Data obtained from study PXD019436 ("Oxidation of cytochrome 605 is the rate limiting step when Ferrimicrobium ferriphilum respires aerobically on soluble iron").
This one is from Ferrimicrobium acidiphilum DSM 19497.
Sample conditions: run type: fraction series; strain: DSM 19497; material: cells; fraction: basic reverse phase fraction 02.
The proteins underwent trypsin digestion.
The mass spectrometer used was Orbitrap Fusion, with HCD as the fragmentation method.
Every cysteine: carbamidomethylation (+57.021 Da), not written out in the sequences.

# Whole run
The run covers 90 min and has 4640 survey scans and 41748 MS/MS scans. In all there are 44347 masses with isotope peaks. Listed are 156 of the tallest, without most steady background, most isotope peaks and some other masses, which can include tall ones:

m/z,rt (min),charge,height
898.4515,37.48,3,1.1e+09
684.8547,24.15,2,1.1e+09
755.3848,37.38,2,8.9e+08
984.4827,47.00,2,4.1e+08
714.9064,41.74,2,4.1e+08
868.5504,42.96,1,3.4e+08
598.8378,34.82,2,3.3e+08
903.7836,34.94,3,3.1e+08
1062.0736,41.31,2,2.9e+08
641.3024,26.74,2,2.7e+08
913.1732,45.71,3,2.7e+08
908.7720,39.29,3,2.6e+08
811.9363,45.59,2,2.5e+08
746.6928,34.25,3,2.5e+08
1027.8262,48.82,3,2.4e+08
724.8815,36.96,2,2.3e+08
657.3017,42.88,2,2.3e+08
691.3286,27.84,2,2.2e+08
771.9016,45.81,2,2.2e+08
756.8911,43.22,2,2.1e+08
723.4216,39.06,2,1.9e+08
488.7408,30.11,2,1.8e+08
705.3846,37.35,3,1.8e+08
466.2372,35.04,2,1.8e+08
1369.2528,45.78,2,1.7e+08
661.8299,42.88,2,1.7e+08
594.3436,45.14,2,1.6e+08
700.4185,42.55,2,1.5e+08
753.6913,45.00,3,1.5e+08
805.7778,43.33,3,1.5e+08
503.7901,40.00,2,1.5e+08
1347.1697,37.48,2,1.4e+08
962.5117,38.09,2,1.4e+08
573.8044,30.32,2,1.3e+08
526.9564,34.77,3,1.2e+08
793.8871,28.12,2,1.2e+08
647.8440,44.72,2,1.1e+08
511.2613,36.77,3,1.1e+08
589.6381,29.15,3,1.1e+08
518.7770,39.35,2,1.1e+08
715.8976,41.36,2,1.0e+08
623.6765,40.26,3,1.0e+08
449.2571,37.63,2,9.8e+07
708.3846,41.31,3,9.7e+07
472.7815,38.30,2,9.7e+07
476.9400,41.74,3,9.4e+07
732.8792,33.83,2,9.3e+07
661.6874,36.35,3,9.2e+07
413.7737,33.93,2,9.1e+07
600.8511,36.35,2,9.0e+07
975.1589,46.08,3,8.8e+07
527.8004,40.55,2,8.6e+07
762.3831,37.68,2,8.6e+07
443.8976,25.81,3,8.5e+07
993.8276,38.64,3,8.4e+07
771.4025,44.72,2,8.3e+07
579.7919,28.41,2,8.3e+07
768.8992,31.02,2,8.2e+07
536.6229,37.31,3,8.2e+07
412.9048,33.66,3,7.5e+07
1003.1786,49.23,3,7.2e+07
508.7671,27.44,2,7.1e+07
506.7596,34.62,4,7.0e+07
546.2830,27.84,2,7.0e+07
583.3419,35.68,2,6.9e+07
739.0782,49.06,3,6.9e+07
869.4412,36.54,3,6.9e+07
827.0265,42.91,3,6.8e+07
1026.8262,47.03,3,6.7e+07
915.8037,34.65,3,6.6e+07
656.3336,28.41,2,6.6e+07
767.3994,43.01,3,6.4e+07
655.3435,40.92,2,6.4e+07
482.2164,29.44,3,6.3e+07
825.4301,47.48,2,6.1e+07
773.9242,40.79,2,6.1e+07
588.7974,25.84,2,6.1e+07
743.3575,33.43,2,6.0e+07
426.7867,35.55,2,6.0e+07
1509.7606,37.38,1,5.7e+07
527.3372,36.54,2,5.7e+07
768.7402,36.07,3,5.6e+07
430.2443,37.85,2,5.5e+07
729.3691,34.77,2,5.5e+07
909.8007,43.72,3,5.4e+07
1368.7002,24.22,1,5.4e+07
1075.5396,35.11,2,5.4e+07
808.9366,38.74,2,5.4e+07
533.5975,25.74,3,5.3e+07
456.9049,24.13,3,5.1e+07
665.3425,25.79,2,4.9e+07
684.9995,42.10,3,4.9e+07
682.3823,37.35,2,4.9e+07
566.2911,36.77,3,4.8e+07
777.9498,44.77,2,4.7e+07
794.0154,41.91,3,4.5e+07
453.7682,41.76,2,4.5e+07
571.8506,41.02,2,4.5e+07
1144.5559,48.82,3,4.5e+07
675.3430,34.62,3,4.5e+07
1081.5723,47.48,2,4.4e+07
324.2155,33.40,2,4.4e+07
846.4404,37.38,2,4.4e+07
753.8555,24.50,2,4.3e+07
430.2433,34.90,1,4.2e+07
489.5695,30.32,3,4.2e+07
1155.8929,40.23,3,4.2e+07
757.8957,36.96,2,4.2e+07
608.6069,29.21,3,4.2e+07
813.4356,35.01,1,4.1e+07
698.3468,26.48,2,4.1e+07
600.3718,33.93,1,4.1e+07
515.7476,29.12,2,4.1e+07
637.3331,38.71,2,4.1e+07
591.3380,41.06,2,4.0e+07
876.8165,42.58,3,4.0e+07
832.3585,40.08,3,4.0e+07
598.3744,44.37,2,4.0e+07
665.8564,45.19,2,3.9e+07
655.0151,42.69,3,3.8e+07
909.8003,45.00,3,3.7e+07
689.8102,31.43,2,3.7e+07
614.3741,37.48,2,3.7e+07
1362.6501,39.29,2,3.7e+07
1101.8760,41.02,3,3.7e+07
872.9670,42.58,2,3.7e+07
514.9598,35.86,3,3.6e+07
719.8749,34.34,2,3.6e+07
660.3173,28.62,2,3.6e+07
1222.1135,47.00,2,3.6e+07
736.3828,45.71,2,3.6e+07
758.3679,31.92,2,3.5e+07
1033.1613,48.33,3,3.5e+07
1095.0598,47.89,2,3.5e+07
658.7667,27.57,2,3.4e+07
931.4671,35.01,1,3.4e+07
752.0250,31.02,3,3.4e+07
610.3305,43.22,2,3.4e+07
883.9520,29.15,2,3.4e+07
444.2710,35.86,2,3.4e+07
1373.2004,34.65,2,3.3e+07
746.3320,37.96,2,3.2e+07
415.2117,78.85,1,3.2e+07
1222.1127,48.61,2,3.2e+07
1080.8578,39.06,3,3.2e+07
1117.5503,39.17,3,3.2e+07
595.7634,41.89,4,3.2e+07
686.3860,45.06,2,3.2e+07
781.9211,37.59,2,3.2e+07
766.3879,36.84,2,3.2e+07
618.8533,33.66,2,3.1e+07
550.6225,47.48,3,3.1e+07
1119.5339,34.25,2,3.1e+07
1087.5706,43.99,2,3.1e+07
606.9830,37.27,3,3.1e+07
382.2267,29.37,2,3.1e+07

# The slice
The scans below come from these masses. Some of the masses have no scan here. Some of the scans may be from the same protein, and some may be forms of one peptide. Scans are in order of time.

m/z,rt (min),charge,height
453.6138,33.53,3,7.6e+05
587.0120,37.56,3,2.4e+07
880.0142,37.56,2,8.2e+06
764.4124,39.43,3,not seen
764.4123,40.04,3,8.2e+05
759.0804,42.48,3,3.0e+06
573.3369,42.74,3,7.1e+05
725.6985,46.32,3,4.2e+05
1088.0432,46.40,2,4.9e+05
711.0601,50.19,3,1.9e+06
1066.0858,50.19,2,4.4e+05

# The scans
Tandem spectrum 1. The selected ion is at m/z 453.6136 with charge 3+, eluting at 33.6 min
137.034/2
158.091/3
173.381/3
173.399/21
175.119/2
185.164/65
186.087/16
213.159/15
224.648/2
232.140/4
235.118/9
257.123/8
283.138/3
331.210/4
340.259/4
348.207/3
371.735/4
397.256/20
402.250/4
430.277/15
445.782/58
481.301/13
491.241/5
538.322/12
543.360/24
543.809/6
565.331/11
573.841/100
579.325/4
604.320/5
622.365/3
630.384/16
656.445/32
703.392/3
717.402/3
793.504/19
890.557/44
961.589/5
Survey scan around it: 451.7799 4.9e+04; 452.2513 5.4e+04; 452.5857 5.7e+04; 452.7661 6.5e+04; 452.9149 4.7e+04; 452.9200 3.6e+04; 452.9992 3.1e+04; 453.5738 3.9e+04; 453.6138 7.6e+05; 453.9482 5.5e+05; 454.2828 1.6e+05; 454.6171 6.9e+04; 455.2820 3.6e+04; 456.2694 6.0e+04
Identified fragments:
175.119  y1
232.140  y2
331.210  y3
430.277  y4
543.360  y5
656.445  y6
793.504  y7
397.256  y7 2+
890.557  y8
445.782  y8 2+
961.589  y9
481.301  y9 2+
538.322  y10 2+
573.841  y11 2+
630.384  y12 2+
213.159  b2
703.392  b7
158.091  y1-NH3
565.331  y11-NH3 2+
185.164  a2
186.087  internal-AN
235.118  internal-PH
257.123  internal-ANA
283.138  internal-NAP
Possible identities: {"VIANAPHLIVVGR": "confident, 99%"}

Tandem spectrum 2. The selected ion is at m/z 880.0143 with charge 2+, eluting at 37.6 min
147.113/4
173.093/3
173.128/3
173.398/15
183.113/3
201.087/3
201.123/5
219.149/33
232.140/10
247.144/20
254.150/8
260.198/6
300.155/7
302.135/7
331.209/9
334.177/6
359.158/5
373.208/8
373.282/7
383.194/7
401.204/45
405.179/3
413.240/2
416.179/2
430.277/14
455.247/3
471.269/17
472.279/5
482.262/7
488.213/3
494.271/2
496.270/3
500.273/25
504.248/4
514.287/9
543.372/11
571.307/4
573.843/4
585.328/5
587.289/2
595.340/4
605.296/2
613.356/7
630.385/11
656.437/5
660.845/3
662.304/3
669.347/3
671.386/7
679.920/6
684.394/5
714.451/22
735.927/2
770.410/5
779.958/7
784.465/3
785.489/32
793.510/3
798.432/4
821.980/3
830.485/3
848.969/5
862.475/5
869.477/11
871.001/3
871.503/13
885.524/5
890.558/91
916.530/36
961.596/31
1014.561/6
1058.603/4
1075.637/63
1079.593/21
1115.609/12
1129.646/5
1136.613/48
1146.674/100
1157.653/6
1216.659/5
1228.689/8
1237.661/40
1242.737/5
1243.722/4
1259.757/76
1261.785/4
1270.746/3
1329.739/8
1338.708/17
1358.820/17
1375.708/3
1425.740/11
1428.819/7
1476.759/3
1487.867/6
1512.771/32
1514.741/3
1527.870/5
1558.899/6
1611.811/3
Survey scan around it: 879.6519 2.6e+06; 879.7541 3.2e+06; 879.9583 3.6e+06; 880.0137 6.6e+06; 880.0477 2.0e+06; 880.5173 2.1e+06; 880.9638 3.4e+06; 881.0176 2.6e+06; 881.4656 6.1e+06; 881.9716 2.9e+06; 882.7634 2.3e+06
Relative to scan 1, this peptide measures about 400.20 Da heavier. Shared peaks include scan 1's y3, y4, y6, y7, y8, y9, y11 2+ and y12 2+. Shifted by that mass: scan 1's b2 to 613.356 (b6 here).
Identified fragments:
232.140  y2
331.209  y3
430.277  y4
656.437  y6
793.510  y7
890.558  y8
961.596  y9
1075.637  y10
1146.674  y11
573.843  y11 2+
1259.757  y12
630.385  y12 2+
1358.820  y13
679.920  y13 2+
1487.867  y14
1558.899  y15
779.958  y15 2+
830.485  y16 2+
201.123  b2
401.204  b4
500.273  b5
613.356  b6
684.394  b7
798.432  b8
869.477  b9
1216.659  b12
1329.739  b13
1428.819  b14
1527.870  b15
1058.603  y10-NH3
1129.646  y11-NH3
1242.737  y12-NH3
735.927  y14-NH3 2+
183.113  b2-H2O
254.150  b3-H2O
383.194  b4-H2O
482.262  b5-H2O
595.340  b6-H2O
173.128  a2
373.208  a4
472.279  a5
871.001  parent-H2O 2+
871.503  parent-NH3 2+
173.093  internal-TA
201.087  internal-AE
300.155  internal-AEV
302.135  internal-TAE
413.240  internal-AEVI
Possible identities: {"VTAEVIANAPHLIVVGR": "confident, 99%"}
Apparently also in the isolation window: FVSSTTGYMAGNGIILK/2 at m/z 879.96, with y1 147.113, b2 247.144, y2 260.198, b3 334.177, y3 373.282, y7 714.451, y8 785.489, y9 916.530, y10 1079.593, y11 1136.613, y12 1237.661, y13 1338.708, y14 1425.740, y15 1512.771

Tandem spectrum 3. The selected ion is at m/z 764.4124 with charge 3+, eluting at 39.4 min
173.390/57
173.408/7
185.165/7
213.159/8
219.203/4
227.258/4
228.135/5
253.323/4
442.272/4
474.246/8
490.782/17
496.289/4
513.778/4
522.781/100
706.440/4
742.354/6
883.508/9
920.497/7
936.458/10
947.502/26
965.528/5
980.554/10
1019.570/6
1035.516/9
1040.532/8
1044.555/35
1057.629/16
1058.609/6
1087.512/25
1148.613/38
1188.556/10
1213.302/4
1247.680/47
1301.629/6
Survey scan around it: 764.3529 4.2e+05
Identified fragments:
947.502  y9
1044.555  y10
522.781  y10 2+
213.159  b2
920.497  b8
1019.570  b9
1148.613  b10
1247.680  b11
883.508  y9-CH4SO
980.554  y10-CH4SO
490.782  y10-CH4SO 2+
513.778  y10-H2O 2+
185.165  a2
Possible identities: {"IVLVDGHWVEVPPSASM(+15.99)LAVR": "fairly confident, 90%"}

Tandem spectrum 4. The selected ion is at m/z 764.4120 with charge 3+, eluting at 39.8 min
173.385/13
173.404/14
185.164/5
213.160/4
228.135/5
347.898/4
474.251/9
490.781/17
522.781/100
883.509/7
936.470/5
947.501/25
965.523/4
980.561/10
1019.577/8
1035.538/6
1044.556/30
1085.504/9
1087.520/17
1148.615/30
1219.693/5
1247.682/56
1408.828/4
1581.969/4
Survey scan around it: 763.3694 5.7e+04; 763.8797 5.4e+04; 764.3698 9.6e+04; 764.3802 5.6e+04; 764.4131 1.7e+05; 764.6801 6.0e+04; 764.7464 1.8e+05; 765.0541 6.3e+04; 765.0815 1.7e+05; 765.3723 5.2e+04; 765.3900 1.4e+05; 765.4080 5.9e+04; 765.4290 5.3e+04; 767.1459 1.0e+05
The same precursor as scan 3 and at about the same time. The peaks in common include that scan's b2, b9, b10, b11, y9, y10 and y10 2+.
Identified fragments:
947.501  y9
474.251  y9 2+
1044.556  y10
522.781  y10 2+
213.160  b2
1019.577  b9
1148.615  b10
1247.682  b11
883.509  y9-CH4SO
980.561  y10-CH4SO
490.781  y10-CH4SO 2+
185.164  a2
1219.693  a11
Possible identities: {"IVLVDGHWVEVPPSASM(+15.99)LAVR": "fairly confident, 90%"}

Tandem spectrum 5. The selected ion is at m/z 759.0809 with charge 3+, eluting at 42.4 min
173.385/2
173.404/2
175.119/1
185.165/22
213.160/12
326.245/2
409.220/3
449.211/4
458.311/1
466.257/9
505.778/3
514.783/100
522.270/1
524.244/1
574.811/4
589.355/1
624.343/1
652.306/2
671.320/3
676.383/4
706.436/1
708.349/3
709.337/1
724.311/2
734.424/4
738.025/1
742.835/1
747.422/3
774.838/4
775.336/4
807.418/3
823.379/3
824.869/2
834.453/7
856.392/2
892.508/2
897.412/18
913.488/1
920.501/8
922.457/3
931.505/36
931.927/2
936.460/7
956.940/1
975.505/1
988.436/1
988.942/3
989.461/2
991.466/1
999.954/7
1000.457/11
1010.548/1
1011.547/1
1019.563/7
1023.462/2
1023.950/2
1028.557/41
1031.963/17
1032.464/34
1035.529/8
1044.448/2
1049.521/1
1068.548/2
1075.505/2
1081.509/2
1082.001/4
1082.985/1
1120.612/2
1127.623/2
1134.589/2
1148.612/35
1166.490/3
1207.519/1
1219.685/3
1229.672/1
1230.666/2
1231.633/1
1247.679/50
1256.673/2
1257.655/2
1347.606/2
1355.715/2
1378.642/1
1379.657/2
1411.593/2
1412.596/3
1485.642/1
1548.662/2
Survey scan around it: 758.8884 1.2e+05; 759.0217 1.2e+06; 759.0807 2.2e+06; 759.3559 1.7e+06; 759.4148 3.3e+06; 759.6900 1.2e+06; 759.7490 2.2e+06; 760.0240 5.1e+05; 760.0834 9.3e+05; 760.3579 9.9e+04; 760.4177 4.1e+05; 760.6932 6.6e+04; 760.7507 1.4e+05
Compared with scan 4, the neutral mass is about 15.99 Da lighter. The peaks in common include scan 4's b2, b9, b10 and b11. Shifted by that mass, divided by the ion's charge: scan 4's y9 to 931.505, y9 2+ to 466.257, y10 to 1028.557, y10 2+ to 514.783.
Identified fragments:
175.119  y1
458.311  y4
589.355  y5
676.383  y6
747.422  y7
834.453  y8
931.505  y9
466.257  y9 2+
1028.557  y10
514.783  y10 2+
1127.623  y11
1256.673  y12
975.505  y18 2+
213.160  b2
326.245  b3
734.424  b7
920.501  b8
1019.563  b9
1148.612  b10
574.811  b10 2+
1247.679  b11
624.343  b11 2+
409.220  y8-NH3 2+
913.488  y9-H2O
1010.548  y10-H2O
505.778  y10-H2O 2+
1229.672  b11-H2O
185.165  a2
892.508  a8
1120.612  a10
1219.685  a11
1011.547  y10-H2O M+1
1230.666  b11-H2O M+1
Possible identities: {"IVLVDGHWVEVPPSASMLAVR": "confident, 99%"}
Apparently also in the isolation window: LVSNDVVHGFYM(+15.99)PEFDFSR/3 at m/z 759.02, with y4 524.244, y5 671.320, y7 897.412, y8 1044.448, b10 1068.548, y9 1207.519, b12 1378.642, y11 1411.593, y12 1548.662

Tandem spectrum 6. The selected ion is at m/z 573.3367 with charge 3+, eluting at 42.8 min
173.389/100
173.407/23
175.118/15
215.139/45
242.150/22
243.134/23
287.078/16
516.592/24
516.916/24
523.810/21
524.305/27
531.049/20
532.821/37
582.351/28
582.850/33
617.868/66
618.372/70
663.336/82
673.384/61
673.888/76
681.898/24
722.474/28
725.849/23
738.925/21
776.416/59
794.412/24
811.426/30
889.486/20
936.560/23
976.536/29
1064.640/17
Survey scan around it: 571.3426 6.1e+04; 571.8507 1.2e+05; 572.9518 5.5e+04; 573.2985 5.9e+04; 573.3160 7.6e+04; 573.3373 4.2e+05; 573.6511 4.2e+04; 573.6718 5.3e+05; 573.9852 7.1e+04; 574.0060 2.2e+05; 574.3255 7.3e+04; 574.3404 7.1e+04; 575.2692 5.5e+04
Identified fragments:
175.118  y1
722.474  y6
936.560  y8
1064.640  y9
532.821  y9 2+
582.351  y10 2+
617.868  y11 2+
681.898  y12 2+
243.134  b2
523.810  y9-H2O 2+
524.305  y9-NH3 2+
673.384  y12-NH3 2+
215.139  a2
582.850  y10 2+ M+1
618.372  y11 2+ M+1
673.888  y12-NH3 2+ M+1
Possible identities: {"ELLQAVQDVHAIIIR": "confident, 99%"}

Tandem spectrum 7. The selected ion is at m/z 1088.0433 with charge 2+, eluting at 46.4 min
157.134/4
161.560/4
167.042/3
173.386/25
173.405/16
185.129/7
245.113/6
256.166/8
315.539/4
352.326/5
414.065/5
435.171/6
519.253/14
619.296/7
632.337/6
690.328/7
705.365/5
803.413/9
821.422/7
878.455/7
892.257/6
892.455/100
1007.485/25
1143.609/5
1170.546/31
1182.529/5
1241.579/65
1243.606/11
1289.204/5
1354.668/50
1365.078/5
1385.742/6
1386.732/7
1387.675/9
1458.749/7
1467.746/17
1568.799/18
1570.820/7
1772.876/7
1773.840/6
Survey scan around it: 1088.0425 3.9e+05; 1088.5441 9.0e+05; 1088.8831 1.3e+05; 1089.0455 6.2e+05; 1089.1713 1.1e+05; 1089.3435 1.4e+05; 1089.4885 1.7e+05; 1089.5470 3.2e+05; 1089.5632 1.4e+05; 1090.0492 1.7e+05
Identified fragments:
519.253  y4
632.337  y5
892.455  y7
1007.485  y8
1170.546  y9
1241.579  y10
1354.668  y11
1467.746  y12
1568.799  y13
185.129  b2
256.166  b3
821.422  b8
690.328  b7-H2O
803.413  b8-H2O
157.134  a2
Possible identities: {"ALAFGM(+15.99)TLIAYDPYISQER": "confident, 99%"}

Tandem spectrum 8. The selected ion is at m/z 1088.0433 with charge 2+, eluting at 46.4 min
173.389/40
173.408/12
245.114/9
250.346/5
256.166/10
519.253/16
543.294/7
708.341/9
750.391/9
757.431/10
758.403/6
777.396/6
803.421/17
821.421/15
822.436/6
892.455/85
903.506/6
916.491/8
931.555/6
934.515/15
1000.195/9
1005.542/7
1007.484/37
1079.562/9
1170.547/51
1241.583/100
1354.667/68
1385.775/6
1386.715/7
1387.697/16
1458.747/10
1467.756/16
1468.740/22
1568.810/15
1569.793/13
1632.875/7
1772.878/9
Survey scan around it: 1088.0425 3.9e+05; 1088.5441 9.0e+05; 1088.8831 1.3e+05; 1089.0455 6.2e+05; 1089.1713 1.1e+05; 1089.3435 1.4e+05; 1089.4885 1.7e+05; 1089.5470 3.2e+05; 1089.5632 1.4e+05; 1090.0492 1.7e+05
Same precursor as scan 7 and at about the same time. Recurring here: that scan's y4, y7, y8, y9, y10, y11, y12 and y13.
Identified fragments:
519.253  y4
892.455  y7
1007.484  y8
1170.547  y9
1241.583  y10
1354.667  y11
1467.756  y12
1568.810  y13
1772.878  y15
256.166  b3
708.341  b7
821.421  b8
934.515  b9
1005.542  b10
777.396  y6-H2O
543.294  b6-CH4SO
757.431  b8-CH4SO
803.421  b8-H2O
916.491  b9-H2O
Possible identities: {"ALAFGM(+15.99)TLIAYDPYISQER": "confident, 99%"}

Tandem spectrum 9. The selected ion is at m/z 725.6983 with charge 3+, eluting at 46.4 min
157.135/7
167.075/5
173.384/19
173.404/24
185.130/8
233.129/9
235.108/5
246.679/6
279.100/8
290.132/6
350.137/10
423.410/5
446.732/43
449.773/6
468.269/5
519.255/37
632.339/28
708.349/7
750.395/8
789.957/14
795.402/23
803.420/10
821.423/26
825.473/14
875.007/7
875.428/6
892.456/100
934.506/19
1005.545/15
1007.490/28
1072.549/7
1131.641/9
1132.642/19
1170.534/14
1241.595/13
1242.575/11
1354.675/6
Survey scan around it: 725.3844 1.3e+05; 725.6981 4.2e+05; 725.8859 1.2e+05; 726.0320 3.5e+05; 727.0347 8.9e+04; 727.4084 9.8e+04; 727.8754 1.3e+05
Same neutral mass as scan 7, at another charge and at about the same time. Shared peaks include that scan's b8, y4, y5, y7, y8, y9, y10 and y11.
Identified fragments:
519.255  y4
632.339  y5
795.402  y6
892.456  y7
446.732  y7 2+
1007.490  y8
1170.534  y9
1241.595  y10
1354.675  y11
185.130  b2
708.349  b7
821.423  b8
934.506  b9
1005.545  b10
875.428  y7-NH3
803.420  b8-H2O
157.135  a2
235.108  internal-AY
279.100  internal-YD
350.137  internal-AYD
Possible identities: {"ALAFGM(+15.99)TLIAYDPYISQER": "confident, 99%"}

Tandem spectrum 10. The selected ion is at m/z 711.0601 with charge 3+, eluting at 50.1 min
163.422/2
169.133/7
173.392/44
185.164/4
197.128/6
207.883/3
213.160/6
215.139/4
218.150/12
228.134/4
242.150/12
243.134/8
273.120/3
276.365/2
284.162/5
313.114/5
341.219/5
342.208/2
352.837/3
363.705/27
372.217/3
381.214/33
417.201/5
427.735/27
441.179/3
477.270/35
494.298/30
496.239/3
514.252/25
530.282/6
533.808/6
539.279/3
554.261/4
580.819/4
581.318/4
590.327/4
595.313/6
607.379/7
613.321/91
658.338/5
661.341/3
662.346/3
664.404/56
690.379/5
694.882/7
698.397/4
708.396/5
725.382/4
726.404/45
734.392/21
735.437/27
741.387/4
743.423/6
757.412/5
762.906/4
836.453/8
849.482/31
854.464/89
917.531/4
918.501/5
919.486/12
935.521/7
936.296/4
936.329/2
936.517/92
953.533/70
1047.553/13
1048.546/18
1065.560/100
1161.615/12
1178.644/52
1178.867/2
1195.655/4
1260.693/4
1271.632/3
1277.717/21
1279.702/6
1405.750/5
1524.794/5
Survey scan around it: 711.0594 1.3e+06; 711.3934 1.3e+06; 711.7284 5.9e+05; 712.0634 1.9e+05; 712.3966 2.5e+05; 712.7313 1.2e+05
Identified fragments:
218.150  y2
381.214  y3
494.298  y4
607.379  y5
664.404  y6
735.437  y7
849.482  y8
936.517  y9
1065.560  y10
1178.644  y11
1277.717  y12
197.128  b2
284.162  b3
514.252  b5
613.321  b6
726.404  b7
854.464  b8
953.533  b9
1195.655  b11
1524.794  b15
477.270  y4-NH3
918.501  y9-H2O
919.486  y9-NH3
1047.553  y10-H2O
1161.615  y11-NH3
580.819  y11-H2O 2+
581.318  y11-NH3 2+
1260.693  y12-NH3
694.882  y13-NH3 2+
496.239  b5-H2O
595.313  b6-H2O
708.396  b7-H2O
836.453  b8-H2O
935.521  b9-H2O
169.133  a2
185.164  internal-VI-CO
213.160  internal-VI
215.139  internal-LE-CO
228.134  internal-QV
242.150  internal-IQ
243.134  internal-LE
273.120  internal-SNA
341.219  internal-VIQ
417.201  internal-VSTE
Possible identities: {"PVSTEVIQVLESNAGIIYAK": "confident, 99%"}

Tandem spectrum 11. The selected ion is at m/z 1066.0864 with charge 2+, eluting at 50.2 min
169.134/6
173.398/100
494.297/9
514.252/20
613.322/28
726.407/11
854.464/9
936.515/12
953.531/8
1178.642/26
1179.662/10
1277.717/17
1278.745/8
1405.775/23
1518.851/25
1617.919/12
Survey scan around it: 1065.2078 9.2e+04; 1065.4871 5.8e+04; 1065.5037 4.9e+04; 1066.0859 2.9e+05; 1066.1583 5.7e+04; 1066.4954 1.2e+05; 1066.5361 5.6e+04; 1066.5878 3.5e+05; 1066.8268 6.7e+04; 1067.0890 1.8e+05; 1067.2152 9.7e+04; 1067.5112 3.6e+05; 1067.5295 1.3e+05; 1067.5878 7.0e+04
Same neutral mass as scan 10, at another charge and at about the same time. Shared peaks include that scan's b6, b7, b8, b9, y4, y9, y11 and y12.
Identified fragments:
494.297  y4
936.515  y9
1178.642  y11
1277.717  y12
1405.775  y13
1518.851  y14
1617.919  y15
514.252  b5
613.322  b6
726.407  b7
854.464  b8
953.531  b9
169.134  a2
Possible identities: {"PVSTEVIQVLESNAGIIYAK": "fairly confident, 90%"}

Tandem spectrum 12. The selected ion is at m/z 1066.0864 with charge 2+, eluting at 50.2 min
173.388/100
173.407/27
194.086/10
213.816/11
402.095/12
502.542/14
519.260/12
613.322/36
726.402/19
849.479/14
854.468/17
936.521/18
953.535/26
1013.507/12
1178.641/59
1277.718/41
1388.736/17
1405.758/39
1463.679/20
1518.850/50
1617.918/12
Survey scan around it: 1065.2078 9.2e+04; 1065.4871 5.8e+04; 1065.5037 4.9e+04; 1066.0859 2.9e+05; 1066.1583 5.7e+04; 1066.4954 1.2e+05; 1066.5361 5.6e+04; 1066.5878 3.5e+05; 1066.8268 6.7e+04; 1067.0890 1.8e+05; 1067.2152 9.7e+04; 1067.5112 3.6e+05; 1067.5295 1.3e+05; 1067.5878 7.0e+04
Same precursor as scan 11 and at about the same time. The peaks in common include scan 11's b8, b9, y9, y11, y12, y13, y14 and y15.
Identified fragments:
849.479  y8
936.521  y9
1178.641  y11
1277.718  y12
1405.758  y13
1518.850  y14
1617.918  y15
613.322  b6
726.402  b7
854.468  b8
953.535  b9
1388.736  y13-NH3
Possible identities: {"PVSTEVIQVLESNAGIIYAK": "fairly confident, 90%"}

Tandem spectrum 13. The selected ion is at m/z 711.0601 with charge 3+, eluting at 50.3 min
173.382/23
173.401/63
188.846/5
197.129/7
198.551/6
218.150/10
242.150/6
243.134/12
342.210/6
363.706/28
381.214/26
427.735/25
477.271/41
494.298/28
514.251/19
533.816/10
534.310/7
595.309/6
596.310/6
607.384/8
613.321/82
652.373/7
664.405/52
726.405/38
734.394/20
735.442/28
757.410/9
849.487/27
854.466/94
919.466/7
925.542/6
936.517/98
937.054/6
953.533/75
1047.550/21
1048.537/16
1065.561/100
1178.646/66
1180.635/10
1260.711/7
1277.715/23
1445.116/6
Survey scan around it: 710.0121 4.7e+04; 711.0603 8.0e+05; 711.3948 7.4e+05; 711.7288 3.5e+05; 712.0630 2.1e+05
The same precursor as scan 10 and at about the same time. Recurring here: that scan's y5, y6, y7, y8, y9, y10, y11 and y12.
Identified fragments:
218.150  y2
381.214  y3
494.298  y4
607.384  y5
664.405  y6
735.442  y7
849.487  y8
936.517  y9
1065.561  y10
1178.646  y11
1277.715  y12
197.129  b2
514.251  b5
613.321  b6
726.405  b7
854.466  b8
953.533  b9
477.271  y4-NH3
1047.550  y10-H2O
1048.537  y10-NH3
595.309  b6-H2O
925.542  a9
242.150  internal-IQ
243.134  internal-LE
Possible identities: {"PVSTEVIQVLESNAGIIYAK": "confident, 99%"}

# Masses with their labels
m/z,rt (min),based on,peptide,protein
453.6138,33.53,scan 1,VIANAPHLIVVGR,serA
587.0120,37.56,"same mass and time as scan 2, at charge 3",VTAEVIANAPHLIVVGR,serA
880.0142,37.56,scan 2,VTAEVIANAPHLIVVGR,serA
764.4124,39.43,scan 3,IVLVDGHWVEVPPSASM(+15.99)LAVR,serA
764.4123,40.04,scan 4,IVLVDGHWVEVPPSASM(+15.99)LAVR,serA
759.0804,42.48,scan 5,IVLVDGHWVEVPPSASMLAVR,serA
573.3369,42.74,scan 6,ELLQAVQDVHAIIIR,serA
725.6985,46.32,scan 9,ALAFGM(+15.99)TLIAYDPYISQER,serA
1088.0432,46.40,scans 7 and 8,ALAFGM(+15.99)TLIAYDPYISQER,serA
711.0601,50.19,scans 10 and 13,PVSTEVIQVLESNAGIIYAK,serA
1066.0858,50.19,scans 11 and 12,PVSTEVIQVLESNAGIIYAK,serA

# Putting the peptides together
- Scans 1, 2, 3, 4, 5, 6, 7, 8, 9, 10, 11, 12 and 13: 6 peptides of D-3-phosphoglycerate dehydrogenase (serA, A0A0D8FW32). These scans cover residues 35-49, 54-70, 159-177, 434-454 and 499-518 of its 527 residues.